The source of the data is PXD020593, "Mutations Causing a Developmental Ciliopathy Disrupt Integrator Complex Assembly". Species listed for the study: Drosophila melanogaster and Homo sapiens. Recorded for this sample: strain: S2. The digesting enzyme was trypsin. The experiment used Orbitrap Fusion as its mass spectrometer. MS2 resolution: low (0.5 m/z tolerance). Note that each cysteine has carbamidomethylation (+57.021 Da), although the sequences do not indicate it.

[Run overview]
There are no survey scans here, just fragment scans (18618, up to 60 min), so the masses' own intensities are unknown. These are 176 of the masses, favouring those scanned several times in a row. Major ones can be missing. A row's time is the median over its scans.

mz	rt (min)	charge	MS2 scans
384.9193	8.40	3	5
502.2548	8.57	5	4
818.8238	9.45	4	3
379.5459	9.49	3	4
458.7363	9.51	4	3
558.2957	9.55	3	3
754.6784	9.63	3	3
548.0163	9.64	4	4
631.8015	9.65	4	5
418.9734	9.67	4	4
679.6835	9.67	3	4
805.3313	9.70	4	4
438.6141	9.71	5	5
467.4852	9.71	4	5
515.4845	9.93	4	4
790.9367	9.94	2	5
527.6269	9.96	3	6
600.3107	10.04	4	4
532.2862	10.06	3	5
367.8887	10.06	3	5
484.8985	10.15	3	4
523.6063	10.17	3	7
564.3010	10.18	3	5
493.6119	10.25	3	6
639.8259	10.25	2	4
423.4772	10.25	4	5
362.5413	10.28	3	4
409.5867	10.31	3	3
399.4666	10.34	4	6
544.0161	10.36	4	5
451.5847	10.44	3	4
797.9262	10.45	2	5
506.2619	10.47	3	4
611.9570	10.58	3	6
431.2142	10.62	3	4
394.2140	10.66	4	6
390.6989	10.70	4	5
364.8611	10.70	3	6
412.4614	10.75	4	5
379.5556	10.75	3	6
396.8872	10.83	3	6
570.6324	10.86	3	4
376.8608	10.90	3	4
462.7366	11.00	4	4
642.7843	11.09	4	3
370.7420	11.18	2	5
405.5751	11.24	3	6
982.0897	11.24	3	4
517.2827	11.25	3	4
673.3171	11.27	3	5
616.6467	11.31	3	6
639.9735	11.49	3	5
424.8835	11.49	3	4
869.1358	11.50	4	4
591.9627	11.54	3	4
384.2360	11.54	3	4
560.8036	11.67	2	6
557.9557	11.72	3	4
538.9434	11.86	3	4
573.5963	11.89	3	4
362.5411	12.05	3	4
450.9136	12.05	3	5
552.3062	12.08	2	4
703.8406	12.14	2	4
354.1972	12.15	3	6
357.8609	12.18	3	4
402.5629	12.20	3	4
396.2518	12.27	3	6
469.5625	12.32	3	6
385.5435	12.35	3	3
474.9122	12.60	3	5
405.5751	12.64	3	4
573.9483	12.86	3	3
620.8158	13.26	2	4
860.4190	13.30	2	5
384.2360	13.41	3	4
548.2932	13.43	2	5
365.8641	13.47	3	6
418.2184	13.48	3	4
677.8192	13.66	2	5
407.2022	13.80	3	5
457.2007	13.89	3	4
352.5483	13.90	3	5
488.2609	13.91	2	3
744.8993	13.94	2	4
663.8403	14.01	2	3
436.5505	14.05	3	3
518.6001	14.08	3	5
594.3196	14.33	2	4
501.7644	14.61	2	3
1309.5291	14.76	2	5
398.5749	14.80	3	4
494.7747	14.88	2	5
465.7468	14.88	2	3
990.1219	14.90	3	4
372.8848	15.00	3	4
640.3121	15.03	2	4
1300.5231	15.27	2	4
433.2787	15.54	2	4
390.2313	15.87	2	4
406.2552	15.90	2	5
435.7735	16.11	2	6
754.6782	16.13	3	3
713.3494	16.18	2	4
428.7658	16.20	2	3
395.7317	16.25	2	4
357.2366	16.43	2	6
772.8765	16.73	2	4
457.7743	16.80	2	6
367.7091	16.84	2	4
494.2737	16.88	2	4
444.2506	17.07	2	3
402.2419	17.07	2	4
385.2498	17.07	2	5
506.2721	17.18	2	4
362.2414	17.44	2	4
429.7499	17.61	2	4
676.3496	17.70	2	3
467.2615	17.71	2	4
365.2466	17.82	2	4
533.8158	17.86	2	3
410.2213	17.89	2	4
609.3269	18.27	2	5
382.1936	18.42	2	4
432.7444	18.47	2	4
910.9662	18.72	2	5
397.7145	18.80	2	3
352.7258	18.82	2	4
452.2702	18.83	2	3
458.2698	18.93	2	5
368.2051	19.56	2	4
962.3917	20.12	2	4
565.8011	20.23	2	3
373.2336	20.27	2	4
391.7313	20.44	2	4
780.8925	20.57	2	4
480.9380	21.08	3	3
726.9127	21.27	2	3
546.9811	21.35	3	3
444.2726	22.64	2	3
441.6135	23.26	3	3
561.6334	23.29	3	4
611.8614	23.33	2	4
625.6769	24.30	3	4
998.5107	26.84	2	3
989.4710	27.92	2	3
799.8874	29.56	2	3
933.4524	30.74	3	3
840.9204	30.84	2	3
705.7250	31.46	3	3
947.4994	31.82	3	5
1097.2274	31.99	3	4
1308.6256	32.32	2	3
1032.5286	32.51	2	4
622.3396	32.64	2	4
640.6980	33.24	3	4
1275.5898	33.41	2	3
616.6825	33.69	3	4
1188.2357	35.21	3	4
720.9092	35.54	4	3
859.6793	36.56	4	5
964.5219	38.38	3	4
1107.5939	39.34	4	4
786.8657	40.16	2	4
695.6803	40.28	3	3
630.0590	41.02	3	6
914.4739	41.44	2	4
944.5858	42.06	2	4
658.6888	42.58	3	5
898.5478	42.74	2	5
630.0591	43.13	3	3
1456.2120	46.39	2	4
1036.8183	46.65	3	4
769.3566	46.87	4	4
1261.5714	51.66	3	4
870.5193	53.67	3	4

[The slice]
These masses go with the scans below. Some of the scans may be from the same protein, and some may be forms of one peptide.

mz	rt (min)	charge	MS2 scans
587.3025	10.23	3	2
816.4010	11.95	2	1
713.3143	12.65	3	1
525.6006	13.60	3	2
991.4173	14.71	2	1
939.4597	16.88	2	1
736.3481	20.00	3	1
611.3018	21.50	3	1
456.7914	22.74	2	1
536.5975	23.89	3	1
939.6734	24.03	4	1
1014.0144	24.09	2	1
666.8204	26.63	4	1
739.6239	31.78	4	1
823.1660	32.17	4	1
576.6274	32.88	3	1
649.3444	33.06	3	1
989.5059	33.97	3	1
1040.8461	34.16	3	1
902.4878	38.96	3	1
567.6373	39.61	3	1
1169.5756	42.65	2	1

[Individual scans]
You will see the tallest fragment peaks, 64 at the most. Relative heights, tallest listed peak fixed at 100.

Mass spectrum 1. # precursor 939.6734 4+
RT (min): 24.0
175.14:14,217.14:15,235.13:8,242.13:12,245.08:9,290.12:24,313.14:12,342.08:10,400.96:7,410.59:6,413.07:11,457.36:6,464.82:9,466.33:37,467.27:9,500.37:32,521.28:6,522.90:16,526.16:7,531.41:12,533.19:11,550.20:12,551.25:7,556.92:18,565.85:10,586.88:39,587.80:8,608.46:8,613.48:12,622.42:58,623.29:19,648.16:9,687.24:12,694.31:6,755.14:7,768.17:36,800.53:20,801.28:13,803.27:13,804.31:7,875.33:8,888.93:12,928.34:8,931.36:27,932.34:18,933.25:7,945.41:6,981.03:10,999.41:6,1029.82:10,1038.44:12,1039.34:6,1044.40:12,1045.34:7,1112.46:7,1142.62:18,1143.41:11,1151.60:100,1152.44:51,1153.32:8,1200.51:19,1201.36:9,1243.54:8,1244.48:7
Proposed sequence: MLPHAPGVQIQAIPEDAINDES[+79.9663]DDEDKVDKDDR [0.65]; alternatively anything else [0.35]
From: Histone deacetylase HDAC1 (HDAC1, Q94517), if the peptide is right
Ion assignments:
1151.60	y20-H3PO4^2 or y19^2
622.42	b12^2
586.88	b11^2
466.33	b9^2
768.17	y20-H3PO4^3 or y19^3
931.36	b9
290.12	y2
1200.51	y20^2
932.34	b9+i
522.90	b10^2
217.14	a2
175.14	y1
803.27	b8
1038.44	y18-H3PO4^2
550.20	b5
888.93	y15-H3PO4^2
1044.40	b10
687.24	y17^3 or b7-NH3
533.19	y4
1029.82	y17^2
342.08	b3
981.03	y17-H3PO4^2
648.16	y5
245.08	b2
875.33	y7
1045.34	b10+i
804.31	b8+i
945.41	y16-H3PO4^2

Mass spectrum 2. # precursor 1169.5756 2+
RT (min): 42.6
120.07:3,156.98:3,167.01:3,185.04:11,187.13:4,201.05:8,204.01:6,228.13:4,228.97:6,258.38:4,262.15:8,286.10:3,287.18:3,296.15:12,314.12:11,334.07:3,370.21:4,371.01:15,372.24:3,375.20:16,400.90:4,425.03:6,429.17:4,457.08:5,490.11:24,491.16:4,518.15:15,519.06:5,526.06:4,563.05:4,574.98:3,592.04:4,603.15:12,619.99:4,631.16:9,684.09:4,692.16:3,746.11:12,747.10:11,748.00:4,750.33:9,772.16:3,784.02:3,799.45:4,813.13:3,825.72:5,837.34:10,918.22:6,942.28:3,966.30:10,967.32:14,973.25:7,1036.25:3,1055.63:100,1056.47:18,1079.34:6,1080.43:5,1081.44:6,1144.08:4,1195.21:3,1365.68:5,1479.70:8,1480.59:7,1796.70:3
Proposed sequence: VEPSEGFIDGDLIESFLDLSR [0.99]
From: DNA damage-binding protein 1 (pic, Q9XYZ5)
Ion assignments:
1055.63	y19^2
490.11	y4
375.20	y3
746.11	b7
603.15	y5
966.30	y8
837.34	y7
750.33	y6
262.15	y2
201.05	a2
1479.70	y13
1480.59	y13+i
1079.34	y9
228.97	b2
1080.43	y9+i
491.16	y4+i
120.07	Imm-F
156.98	y1-H2O
1796.70	y16

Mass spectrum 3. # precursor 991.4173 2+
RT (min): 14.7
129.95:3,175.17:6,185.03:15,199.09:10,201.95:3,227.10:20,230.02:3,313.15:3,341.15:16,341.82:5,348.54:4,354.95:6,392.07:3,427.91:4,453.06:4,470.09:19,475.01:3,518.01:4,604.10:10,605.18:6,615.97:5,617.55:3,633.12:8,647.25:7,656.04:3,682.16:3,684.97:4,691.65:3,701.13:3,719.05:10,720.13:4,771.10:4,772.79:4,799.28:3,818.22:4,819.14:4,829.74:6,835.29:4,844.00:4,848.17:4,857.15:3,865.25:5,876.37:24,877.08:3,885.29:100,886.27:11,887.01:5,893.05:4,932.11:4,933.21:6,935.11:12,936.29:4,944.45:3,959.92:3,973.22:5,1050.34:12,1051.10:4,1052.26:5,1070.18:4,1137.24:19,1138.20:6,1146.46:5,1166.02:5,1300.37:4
Proposed sequence: IVPENEYSDSEDEGEGGR [0.99]
From: Histone deacetylase HDAC1 (HDAC1, Q94517)
Ion assignments:
885.29	y16^2
876.37	y16-H2O^2
1137.24	y11
185.03	a2
1050.34	y10
935.11	y9
604.10	y6
719.05	y7
1138.20	y11+i
936.29	y9+i
720.13	y7+i
1300.37	y12
848.17	y8
932.11	b8
701.13	y7-H2O
475.01	y5
682.16	b6

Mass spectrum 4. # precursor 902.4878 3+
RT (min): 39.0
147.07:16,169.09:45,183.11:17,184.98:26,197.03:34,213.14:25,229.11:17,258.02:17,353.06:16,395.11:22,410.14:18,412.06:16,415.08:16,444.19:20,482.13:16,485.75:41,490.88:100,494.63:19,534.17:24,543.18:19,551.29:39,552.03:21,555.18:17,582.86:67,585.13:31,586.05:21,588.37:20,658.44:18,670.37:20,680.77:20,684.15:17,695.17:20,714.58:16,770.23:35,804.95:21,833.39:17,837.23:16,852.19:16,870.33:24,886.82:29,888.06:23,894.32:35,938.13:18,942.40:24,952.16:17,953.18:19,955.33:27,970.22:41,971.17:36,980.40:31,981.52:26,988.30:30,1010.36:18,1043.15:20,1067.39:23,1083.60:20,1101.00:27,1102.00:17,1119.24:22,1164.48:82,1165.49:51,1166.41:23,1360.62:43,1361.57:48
Proposed sequence: QDNVETEATMLIPVPSPIGGVIVIGR [0.90]
From: DNA damage-binding protein 1 (pic, Q9XYZ5)
Ion assignments:
490.88	y10^2
1164.48	y12
582.86	y12^2
1165.49	y12+i
1360.62	y14
970.22	b9-H2O
770.23	y8
980.40	y10
988.30	b9
534.17	y11^2
1067.39	y11
1119.24	b10
444.19	y4
695.17	y7-H2O
680.77	y14^2
494.63	b9^2
1010.36	y20^2
229.11	b4^2

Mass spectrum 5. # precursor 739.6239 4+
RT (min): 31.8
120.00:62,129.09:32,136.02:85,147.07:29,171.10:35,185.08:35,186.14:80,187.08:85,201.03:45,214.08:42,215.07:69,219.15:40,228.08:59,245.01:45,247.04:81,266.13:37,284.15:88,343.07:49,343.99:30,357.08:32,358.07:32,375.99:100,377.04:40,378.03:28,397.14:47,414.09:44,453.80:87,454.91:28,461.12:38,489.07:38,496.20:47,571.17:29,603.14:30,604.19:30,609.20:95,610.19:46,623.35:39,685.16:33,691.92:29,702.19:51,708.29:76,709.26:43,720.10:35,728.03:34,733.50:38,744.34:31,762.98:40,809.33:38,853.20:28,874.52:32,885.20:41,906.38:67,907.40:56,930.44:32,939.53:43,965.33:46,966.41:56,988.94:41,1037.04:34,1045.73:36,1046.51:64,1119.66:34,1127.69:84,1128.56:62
Proposed sequence: MDELNVYDVEFLHGCLNPTVIVIHK [0.99]
From: DNA damage-binding protein 1 (pic, Q9XYZ5)
Ion assignments:
375.99	b3
609.20	y5
284.15	y2
136.02	Imm-Y
1127.69	y19^2
247.04	b2
708.29	y6
906.38	y8
120.00	Imm-F
702.19	b6
496.20	y4
397.14	y3
610.19	y5+i
709.26	y6+i
988.94	y17^2
489.07	b4
809.33	y7
874.52	y15^2
744.34	y13^2
603.14	b5
147.07	y1
691.92	y18-H2O^3

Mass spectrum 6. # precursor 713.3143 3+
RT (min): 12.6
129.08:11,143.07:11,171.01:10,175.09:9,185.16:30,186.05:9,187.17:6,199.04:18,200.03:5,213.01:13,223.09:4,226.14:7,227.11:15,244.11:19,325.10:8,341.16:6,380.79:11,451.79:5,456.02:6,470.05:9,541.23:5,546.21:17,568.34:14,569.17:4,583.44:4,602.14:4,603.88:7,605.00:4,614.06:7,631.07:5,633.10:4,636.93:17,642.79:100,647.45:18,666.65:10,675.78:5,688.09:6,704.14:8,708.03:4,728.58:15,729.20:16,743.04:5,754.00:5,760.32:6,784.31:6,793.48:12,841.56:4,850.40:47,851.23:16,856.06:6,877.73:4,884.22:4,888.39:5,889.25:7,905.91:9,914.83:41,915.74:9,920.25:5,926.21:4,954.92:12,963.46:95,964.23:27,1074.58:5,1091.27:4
Proposed sequence: IVPENEYSDSEDEGEGGRR [0.99]
From: Histone deacetylase HDAC1 (HDAC1, Q94517)
Ion assignments:
642.79	y17^3
963.46	y17^2
850.40	y15^2
914.83	y16^2
185.16	a2
647.45	y12^2
546.21	y10^2
729.20	y13^2
213.01	b2
793.48	y14^2
380.79	y7^2
175.09	y1
905.91	y16-H2O^2
603.88	y11^2
760.32	y7
223.09	y4^2

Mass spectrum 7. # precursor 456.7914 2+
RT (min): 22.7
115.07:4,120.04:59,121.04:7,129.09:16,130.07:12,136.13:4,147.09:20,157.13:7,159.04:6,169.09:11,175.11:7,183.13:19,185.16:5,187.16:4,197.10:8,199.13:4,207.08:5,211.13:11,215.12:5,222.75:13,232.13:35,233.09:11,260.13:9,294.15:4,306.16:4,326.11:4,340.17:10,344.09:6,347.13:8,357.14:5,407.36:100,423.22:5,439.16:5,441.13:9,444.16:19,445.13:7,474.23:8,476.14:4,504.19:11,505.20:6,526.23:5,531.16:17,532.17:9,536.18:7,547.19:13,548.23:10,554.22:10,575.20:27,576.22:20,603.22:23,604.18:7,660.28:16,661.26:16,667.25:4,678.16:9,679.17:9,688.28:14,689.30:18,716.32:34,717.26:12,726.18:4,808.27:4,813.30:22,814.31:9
Proposed sequence: VPLETLLK [0.99]
From: Mediator of RNA polymerase II transcription subunit 15 (MED15, Q9Y149)
Ion assignments:
407.36	y7^2
716.32	y6
603.22	y5
813.30	y7
147.09	y1
129.09	y1-H2O
717.26	y6+i
169.09	a2
814.31	y7+i
260.13	y2
474.23	y4
197.10	b2
604.18	y5+i
439.16	b4

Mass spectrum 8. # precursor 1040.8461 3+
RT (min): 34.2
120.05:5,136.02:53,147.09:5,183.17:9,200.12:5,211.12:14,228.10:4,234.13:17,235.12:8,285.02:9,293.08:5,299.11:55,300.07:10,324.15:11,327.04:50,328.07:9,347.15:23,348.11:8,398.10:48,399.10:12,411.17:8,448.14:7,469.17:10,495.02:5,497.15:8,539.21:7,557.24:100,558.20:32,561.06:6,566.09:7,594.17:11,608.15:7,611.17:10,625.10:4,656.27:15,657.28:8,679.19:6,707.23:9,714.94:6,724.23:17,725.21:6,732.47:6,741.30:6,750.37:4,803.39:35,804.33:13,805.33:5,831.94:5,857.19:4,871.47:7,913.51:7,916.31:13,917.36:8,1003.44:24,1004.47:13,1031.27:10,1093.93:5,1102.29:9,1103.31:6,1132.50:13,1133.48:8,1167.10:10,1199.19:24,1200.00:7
Proposed sequence: YYAVNIPLRDGM[+15.9949]DDDAYESIFVPIISK [0.99]
From: Histone deacetylase HDAC1 (HDAC1, Q94517)
Ion assignments:
557.24	y5
299.11	a2
136.02	Imm-Y
327.04	b2
398.10	b3
803.39	y7
558.20	y5+i
1003.44	y9
1199.19	y21^2
347.15	y3
234.13	y2
724.23	b6
656.27	y6
1004.47	y9+i
916.31	b8-H2O or y8
1132.50	y10
804.33	y7+i
399.10	b3+i
594.17	b5-NH3
611.17	b5
469.17	a4
707.23	b6-NH3
411.17	b7^2
1133.48	y10+i
657.28	y6+i
497.15	b4
913.51	b16^2
539.21	y5-H2O
732.47	y13-H2O^2
725.21	b6+i
741.30	y13^2
120.05	Imm-F
147.09	y1

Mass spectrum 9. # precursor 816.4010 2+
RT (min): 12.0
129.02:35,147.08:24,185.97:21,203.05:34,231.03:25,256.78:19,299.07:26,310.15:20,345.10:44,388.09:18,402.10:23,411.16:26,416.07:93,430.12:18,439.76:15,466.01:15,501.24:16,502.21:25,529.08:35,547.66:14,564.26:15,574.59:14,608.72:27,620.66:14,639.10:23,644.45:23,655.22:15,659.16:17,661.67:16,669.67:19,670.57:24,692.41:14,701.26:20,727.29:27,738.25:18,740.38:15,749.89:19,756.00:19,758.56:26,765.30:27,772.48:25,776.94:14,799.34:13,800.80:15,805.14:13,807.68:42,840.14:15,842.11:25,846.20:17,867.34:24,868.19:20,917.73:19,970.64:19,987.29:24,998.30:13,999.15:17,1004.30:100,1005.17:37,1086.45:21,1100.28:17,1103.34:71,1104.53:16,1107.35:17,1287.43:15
Proposed sequence: VMNAIVHNNNNTYK [0.99]
From: Copia protein (GIP, P04146)
Ion assignments:
1004.30	y8
416.07	b4
1103.34	y9
345.10	b3
807.68	precursor-H2O^2
1005.17	y8+i
129.02	y1-H2O
529.08	b5
203.05	a2
608.72	y10^2
765.30	b7
411.16	y3
231.03	b2
147.08	y1
987.29	y8-NH3
867.34	y7
639.10	y5
644.45	y11^2
1086.45	y9-NH3
701.26	y12^2
310.15	y2
388.09	a4
1107.35	b10
1104.53	y9+i
501.24	a5
1287.43	y11

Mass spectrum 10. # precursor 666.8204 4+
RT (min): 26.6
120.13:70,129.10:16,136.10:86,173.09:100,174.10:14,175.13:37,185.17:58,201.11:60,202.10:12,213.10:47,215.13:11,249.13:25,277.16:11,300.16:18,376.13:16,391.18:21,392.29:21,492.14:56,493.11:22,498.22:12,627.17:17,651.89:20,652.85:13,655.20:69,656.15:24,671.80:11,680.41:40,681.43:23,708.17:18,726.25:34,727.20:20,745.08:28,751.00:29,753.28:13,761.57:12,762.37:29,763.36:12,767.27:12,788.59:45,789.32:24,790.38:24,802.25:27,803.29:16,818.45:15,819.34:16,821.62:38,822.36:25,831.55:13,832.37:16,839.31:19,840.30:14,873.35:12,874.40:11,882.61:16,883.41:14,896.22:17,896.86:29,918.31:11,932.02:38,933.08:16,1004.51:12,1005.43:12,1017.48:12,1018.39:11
Proposed sequence: VLYIDIDVHHGDGVEEAFYTTDR [0.99]
From: Histone deacetylase HDAC1 (HDAC1, Q94517)
Ion assignments:
136.10	Imm-Y
120.13	Imm-F
655.20	y5
185.17	a2
492.14	y4
213.10	b2
680.41	b12-H2O^2
932.02	b17^2
175.13	y1
726.25	y19^3
896.86	b16^2
802.25	y6
656.15	y5+i
493.11	y4+i
391.18	y3
832.37	b7
803.29	y6+i
376.13	b3
1005.43	b18^2
873.35	y7
767.27	b14^2

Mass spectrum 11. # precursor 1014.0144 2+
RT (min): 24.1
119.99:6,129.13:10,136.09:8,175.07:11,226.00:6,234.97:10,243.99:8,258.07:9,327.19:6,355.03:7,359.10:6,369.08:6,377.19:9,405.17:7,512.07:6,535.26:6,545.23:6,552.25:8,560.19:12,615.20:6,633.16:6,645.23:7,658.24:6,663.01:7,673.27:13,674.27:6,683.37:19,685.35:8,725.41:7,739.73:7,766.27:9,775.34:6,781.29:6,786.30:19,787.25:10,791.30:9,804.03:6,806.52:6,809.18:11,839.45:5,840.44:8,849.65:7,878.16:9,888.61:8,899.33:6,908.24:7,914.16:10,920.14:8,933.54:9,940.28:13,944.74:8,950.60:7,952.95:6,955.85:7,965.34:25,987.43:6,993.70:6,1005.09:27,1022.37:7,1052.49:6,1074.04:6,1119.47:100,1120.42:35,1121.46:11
Proposed sequence: STSFEQEVPHVLQGEIAR [0.99]
From: Mediator of RNA polymerase II transcription subunit 15 (MED15, Q9Y149)
Ion assignments:
1119.47	y10
1120.42	y10+i
1005.09	precursor-H2O^2
786.30	y7
673.27	y6
560.19	y10^2
175.07	y1
809.18	b7
787.25	y7+i
258.07	b3-H2O
791.30	b7-H2O
908.24	b8
1022.37	y9
405.17	b4-H2O
359.10	y3
119.99	Imm-F
781.29	a7
987.43	b9-H2O
545.23	y5

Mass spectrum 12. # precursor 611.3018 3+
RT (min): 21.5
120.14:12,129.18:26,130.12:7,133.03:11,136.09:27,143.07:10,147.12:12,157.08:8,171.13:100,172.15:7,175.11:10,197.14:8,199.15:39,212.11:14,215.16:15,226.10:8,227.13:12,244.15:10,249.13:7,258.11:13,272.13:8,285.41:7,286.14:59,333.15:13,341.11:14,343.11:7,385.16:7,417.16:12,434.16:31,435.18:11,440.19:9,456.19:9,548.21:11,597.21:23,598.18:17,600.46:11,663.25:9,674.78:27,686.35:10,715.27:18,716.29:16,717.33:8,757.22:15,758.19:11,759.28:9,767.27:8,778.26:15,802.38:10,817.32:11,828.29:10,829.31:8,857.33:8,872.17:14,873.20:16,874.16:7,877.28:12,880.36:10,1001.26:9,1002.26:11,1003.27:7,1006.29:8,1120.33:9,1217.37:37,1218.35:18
Proposed sequence: VVDGLMPNEVDDSWKK [0.99]
From: Copia protein (GIP, P04146)
Ion assignments:
171.13	a2
286.14	a3
199.15	b2
1217.37	y10
674.78	y11^2
597.21	b6-H2O
1218.35	y10+i
778.26	y6
258.11	y2-NH3
147.12	y1
877.28	y7
817.32	y14^2
548.21	y4
686.35	b13^2
663.25	y5
1120.33	y9
456.19	a5
1006.29	y8
343.11	a4

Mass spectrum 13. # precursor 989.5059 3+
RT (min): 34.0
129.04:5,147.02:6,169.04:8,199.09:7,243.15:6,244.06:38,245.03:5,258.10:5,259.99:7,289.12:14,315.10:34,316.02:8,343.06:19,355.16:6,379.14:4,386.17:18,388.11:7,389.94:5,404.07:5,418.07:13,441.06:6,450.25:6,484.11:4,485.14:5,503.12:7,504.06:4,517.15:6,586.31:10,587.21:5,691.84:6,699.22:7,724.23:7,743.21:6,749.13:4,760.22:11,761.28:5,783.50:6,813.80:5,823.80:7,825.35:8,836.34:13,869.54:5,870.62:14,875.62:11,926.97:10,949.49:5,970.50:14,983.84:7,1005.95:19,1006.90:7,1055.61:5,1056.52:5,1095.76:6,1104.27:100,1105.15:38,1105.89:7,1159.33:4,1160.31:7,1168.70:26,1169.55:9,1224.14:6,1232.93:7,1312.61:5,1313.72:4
Proposed sequence: SGVVCQEPVASILEDSSCVLHLTVAPAK [0.99]
From: KAT8 regulatory NSL complex subunit 2 (dgt1, A0A0B4LHU7)
Ion assignments:
1104.27	y21^2
244.06	b3
315.10	y3
1168.70	y22^2
1005.95	y19^2
343.06	b4
386.17	y4
870.62	y16^2
970.50	y18^2
836.34	y8 or b16^2
760.22	b7
875.62	y24^3
926.97	y17^2
586.31	y6
503.12	b5
699.22	y7
691.84	y13^2
743.21	b7-NH3
147.02	y1
129.04	y1-H2O
587.21	y6+i
949.49	y9
813.80	y15^2
761.28	b7+i
1055.61	y20^2

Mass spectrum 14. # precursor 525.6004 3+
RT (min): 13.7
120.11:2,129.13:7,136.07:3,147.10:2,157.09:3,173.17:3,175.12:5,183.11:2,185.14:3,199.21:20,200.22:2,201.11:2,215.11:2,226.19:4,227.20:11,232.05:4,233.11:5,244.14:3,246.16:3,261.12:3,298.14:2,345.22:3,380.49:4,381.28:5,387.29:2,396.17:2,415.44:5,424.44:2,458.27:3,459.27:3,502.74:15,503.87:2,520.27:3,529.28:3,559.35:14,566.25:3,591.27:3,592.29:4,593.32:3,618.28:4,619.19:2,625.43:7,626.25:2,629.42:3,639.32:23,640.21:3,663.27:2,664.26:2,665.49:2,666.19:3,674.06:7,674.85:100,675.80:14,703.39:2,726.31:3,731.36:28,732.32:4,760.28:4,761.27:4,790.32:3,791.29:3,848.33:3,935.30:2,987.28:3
Proposed sequence: ILACISSRPGQCGR [0.99]
From: Small ribosomal subunit protein eS8 (RpS8, Q8MLY8)
Ion assignments:
674.85	y12^2
731.36	y13^2
639.32	y11^2
199.21	a2
502.74	y9^2
559.35	y10^2
227.20	b2
175.12	y1
232.05	y2
592.29	b11^2
459.27	y8^2
458.27	b4
520.27	y4
298.14	b3

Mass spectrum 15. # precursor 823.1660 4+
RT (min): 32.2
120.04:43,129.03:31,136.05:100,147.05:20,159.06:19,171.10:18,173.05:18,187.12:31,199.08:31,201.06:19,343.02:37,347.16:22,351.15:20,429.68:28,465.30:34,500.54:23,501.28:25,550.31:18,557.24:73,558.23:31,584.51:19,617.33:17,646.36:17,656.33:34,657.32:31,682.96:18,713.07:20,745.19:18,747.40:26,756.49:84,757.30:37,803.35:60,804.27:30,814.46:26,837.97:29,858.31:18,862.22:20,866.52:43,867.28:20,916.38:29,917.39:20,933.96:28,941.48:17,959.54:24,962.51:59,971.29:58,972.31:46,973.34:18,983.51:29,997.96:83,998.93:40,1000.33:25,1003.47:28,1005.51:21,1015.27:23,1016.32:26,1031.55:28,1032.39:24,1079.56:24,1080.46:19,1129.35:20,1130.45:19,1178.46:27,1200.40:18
Against scan 8, this peptide measures about 169.12 Da heavier. Recurring here: scan 8's y1, y3, y5, y6, y7 and y9. Shifted by that mass, divided by the ion's charge: scan 8's b16^2 to 997.96 (b18^2 here).
Proposed sequence: GKYYAVNIPLRDGMDDDAYESIFVPIISK [0.90]
From: Histone deacetylase HDAC1 (HDAC1, Q94517)
Ion assignments:
136.05	Imm-Y
997.96	b18^2
557.24	y5
803.35	y7
962.51	b17^2
120.04	Imm-F
656.33	y6
129.03	y1-H2O
558.23	y5+i
804.27	y7+i
916.38	y8
1003.47	y9
1178.46	b21-H2O^2
1079.56	b19^2
347.16	y3
147.05	y1
917.39	y8+i
941.48	y17-H2O^2

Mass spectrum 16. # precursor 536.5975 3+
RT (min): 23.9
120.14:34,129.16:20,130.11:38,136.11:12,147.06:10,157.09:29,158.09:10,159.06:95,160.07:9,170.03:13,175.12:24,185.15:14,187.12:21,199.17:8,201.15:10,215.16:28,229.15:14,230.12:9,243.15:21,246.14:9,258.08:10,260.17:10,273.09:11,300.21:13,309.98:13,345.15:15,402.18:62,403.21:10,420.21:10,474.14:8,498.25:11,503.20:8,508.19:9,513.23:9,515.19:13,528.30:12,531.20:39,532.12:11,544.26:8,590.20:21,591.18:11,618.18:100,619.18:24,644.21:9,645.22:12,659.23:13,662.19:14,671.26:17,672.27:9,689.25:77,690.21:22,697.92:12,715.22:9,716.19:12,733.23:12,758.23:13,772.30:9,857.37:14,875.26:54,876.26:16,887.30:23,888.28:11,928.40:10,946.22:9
Proposed sequence: LETGNFAWASEGVAR [0.99]
From: Small ribosomal subunit protein eS8 (RpS8, Q8MLY8)
Ion assignments:
618.18	y6
159.06	Imm-W
689.25	y7
402.18	y4
875.26	y8
531.20	y5
120.14	Imm-F
175.12	y1
619.18	y6+i
690.21	y7+i
876.26	y8+i
345.15	y3
662.19	b6
515.19	b5
733.23	b7
645.22	b6-NH3
532.12	y5+i
403.21	y4+i
715.22	b7-H2O
246.14	y2
644.21	b6-H2O
513.23	y5-H2O
474.14	y9^2

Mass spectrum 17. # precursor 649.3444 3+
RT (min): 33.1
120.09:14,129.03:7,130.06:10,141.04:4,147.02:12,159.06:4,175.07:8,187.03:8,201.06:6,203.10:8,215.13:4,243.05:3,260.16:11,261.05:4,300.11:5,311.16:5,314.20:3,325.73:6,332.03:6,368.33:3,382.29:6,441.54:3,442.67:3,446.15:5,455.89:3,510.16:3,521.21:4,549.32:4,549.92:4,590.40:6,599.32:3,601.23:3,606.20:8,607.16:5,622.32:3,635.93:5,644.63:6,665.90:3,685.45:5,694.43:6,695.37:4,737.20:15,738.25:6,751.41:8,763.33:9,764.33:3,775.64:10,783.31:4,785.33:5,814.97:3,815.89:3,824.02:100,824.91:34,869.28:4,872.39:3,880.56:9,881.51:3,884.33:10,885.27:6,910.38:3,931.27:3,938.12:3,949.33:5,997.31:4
Proposed sequence: ADLPGRPLELFMCSVLK [0.99]
From: small monomeric GTPase (Sar1, Q9VD29)
Ion assignments:
824.02	y14^2
737.20	y6
120.09	Imm-F
147.02	y1
260.16	y2
130.06	y1-NH3
775.64	y13^2
884.33	y7
880.56	y15^2
187.03	b2
606.20	y5
129.03	y1-H2O
885.27	y7+i
738.25	y6+i
949.33	b9
300.11	b3
446.15	y4
159.06	a2
243.05	y2-NH3

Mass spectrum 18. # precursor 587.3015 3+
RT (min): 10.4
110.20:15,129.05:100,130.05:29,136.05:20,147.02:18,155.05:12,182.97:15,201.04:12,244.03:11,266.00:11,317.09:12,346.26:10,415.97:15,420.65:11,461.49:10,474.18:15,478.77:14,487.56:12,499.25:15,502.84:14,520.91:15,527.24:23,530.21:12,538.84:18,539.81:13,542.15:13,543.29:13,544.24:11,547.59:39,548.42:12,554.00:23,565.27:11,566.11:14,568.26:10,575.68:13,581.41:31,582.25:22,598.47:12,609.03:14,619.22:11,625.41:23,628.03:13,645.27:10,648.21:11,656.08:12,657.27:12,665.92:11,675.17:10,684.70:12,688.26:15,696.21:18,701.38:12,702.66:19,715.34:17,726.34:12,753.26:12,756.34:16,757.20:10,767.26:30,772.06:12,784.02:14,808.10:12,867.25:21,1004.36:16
Against scan 9, the neutral mass is about 128.10 Da heavier. The peaks in common include scan 9's y1, y7, y8 and y12^2.
Proposed sequence: KVMNAIVHNNNNTYK [0.99]
From: Copia protein (GIP, P04146)
Ion assignments:
129.05	y1-H2O
581.41	precursor-H2O^3
867.25	y7
136.05	Imm-Y
147.02	y1
756.34	b7
1004.36	y8
502.84	y8^2
753.26	y6
701.38	y12^2
675.17	b12^2

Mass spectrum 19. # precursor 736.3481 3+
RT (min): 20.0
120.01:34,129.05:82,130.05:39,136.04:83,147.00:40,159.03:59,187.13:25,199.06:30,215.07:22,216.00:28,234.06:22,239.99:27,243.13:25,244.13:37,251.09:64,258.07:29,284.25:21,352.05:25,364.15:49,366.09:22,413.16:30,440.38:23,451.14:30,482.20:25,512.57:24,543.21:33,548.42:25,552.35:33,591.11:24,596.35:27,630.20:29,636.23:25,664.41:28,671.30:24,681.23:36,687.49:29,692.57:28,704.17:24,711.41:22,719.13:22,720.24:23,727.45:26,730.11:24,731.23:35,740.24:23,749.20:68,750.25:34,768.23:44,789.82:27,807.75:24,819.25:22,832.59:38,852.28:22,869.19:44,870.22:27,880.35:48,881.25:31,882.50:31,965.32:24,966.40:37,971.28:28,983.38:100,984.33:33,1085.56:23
Proposed sequence: LHISPSNMTN[+0.9840]QNTSEYLEK [0.60]; alternatively LHISPSNMTNQN[+0.9840]TSEYLEK [0.20]; alternatively LHISPSNMTNQ[+0.9840]NTSEYLEK [0.15]
From: Histone deacetylase HDAC1 (HDAC1, Q94517)
Ion assignments (top candidate):
983.38	y8
136.04	Imm-Y
129.05	y1-H2O
749.20	b7
251.09	b2
364.15	b3
880.35	b8
768.23	y6
869.19	y7
147.00	y1
966.40	b17^2
681.23	y5
731.23	b7-H2O
750.25	b7+i
984.33	y8+i
552.35	y4
881.25	b8+i
451.14	b4
258.07	y2-H2O
664.41	y11^2
870.22	y7+i
482.20	b9-H2O^2
965.32	y8-H2O
720.24	b13^2
852.28	y7-NH3 or a8
711.41	b13-H2O^2
819.25	b15-H2O^2

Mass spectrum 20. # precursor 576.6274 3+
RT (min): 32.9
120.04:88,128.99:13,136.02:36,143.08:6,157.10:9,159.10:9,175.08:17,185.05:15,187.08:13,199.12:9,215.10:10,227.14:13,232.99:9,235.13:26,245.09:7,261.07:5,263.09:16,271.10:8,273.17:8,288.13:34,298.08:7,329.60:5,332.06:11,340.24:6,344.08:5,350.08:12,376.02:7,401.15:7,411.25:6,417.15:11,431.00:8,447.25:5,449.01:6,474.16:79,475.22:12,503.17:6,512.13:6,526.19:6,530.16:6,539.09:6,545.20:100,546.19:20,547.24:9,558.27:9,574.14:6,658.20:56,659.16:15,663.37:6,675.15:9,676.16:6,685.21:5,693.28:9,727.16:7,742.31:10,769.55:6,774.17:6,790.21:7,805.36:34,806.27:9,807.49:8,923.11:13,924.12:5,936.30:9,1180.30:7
Proposed sequence: VYSVVDEMFLAGEIR [0.99]
From: AP complex subunit sigma (AP-2sigma, Q9VDC3)
Ion assignments:
545.20	y5
120.04	Imm-F
474.16	y4
658.20	y6
136.02	Imm-Y
288.13	y2
805.36	y7
235.13	a2
546.19	y5+i
175.08	y1
263.09	b2
659.16	y6+i
475.22	y4+i
350.08	b3
417.15	y3
332.06	b3-H2O
806.27	y7+i
157.10	y1-H2O
936.30	y8
271.10	y2-NH3
273.17	y5^2
245.09	b2-H2O
530.16	b5-H2O
663.37	b6
449.01	b4
329.60	y6^2

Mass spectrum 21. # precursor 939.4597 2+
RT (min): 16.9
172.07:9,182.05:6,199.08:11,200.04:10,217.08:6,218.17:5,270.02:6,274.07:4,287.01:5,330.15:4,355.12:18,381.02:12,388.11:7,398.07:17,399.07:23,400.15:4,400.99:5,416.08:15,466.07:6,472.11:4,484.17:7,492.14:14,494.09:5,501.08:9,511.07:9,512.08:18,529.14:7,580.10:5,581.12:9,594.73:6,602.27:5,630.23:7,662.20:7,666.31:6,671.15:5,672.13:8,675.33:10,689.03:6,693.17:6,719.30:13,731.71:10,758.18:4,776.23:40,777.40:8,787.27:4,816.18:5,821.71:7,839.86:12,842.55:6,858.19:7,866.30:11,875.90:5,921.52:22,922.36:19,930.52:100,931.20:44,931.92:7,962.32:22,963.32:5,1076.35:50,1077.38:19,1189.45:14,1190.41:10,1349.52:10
Proposed sequence: QASEICINWGGGLHHAK [0.99]
From: Histone deacetylase HDAC1 (HDAC1, Q94517)
Ion assignments:
930.52	precursor-H2O^2
1076.35	y10
931.20	precursor-NH3^2
776.23	y8
399.07	b4-NH3
962.32	y9
1077.38	y10+i
355.12	y3
512.08	b5-NH3
398.07	b4-H2O
416.08	b4
1189.45	y11
492.14	y4
719.30	y7
839.86	y15^2
866.30	b16^2 or y16-H2O^2
1190.41	y11+i
675.33	y12^2
1349.52	y12
731.71	y13^2
501.08	a5
172.07	a2
511.07	b5-H2O
777.40	y8+i
672.13	b6-NH3
662.20	y6
529.14	b5
388.11	a4
689.03	b6
182.05	b2-H2O
270.02	b3-NH3
963.32	y9+i
671.15	b6-H2O
287.01	b3
787.27	y14-H2O^2
400.15	b4-NH3+i

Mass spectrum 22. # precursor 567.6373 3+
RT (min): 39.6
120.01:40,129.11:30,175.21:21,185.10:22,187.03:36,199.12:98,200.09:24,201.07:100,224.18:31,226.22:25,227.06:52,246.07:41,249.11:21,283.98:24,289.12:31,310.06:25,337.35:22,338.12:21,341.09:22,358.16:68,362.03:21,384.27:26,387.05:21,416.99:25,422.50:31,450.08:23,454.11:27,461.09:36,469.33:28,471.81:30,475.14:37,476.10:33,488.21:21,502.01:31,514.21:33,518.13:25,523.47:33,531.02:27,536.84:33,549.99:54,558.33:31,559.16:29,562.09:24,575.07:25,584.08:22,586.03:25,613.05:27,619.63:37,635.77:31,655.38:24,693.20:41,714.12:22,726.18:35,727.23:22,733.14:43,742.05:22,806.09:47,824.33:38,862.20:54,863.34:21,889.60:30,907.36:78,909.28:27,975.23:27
Proposed sequence: DLELLAAIEEEINTK [0.99]
From: Probable ATP-dependent RNA helicase Dbp45A (Dbp45A, Q07886)
Ion assignments:
862.20	y7
733.14	y6
475.14	y4
726.18	b7
523.47	y9^2
975.23	y8
584.08	b5
488.21	y8^2
863.34	y7+i
362.03	y3

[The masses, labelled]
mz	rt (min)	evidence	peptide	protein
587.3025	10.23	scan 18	KVMNAIVHNNNNTYK	GIP
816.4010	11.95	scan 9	VMNAIVHNNNNTYK	GIP
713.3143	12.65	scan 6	IVPENEYSDSEDEGEGGRR	HDAC1
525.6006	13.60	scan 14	ILACISSRPGQCGR	RpS8
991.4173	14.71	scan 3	IVPENEYSDSEDEGEGGR	HDAC1
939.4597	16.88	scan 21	QASEICINWGGGLHHAK	HDAC1
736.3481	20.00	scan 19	LHISPSNMTN[+0.9840]QNTSEYLEK (site uncertain)	HDAC1
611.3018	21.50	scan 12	VVDGLMPNEVDDSWKK	GIP
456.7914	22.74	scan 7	VPLETLLK	MED15
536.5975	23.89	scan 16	LETGNFAWASEGVAR	RpS8
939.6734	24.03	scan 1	MLPHAPGVQIQAIPEDAINDES[+79.9663]DDEDKVDKDDR (uncertain)	HDAC1, if the peptide is right
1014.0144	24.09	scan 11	STSFEQEVPHVLQGEIAR	MED15
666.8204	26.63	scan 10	VLYIDIDVHHGDGVEEAFYTTDR	HDAC1
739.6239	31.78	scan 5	MDELNVYDVEFLHGCLNPTVIVIHK	pic
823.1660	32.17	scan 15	GKYYAVNIPLRDGMDDDAYESIFVPIISK	HDAC1
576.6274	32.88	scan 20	VYSVVDEMFLAGEIR	AP-2sigma
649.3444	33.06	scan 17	ADLPGRPLELFMCSVLK	Sar1
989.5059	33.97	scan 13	SGVVCQEPVASILEDSSCVLHLTVAPAK	dgt1
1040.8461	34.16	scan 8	YYAVNIPLRDGM[+15.9949]DDDAYESIFVPIISK	HDAC1
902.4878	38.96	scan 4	QDNVETEATMLIPVPSPIGGVIVIGR	pic
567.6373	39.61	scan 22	DLELLAAIEEEINTK	Dbp45A
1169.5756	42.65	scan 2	VEPSEGFIDGDLIESFLDLSR	pic

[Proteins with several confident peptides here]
- Scans 2, 4 and 5: 3 peptides of DNA damage-binding protein 1 (pic, Q9XYZ5). These scans cover residues 159-183, 209-234 and 1083-1103 of its 1140 residues.
- Scans 3, 6, 8, 10, 15, 19 and 21: 7 peptides of Histone deacetylase HDAC1 (HDAC1, Q94517). These scans cover residues 125-141, 168-190, 217-245, 341-359 and 412-430 of its 521 residues. Scan 1 may belong here too.
- Scans 7 and 11: 2 peptides of Mediator of RNA polymerase II transcription subunit 15 (MED15, Q9Y149). These scans cover residues 534-541 and 614-631 of its 749 residues.
- Scans 9, 12 and 18: 3 peptides of Copia protein (GIP, P04146). These scans cover residues 35-50 and 193-207 of its 1409 residues.
- Scans 14 and 16: 2 peptides of Small ribosomal subunit protein eS8 (RpS8, Q8MLY8). These scans cover residues 60-74 and 173-186 of its 208 residues.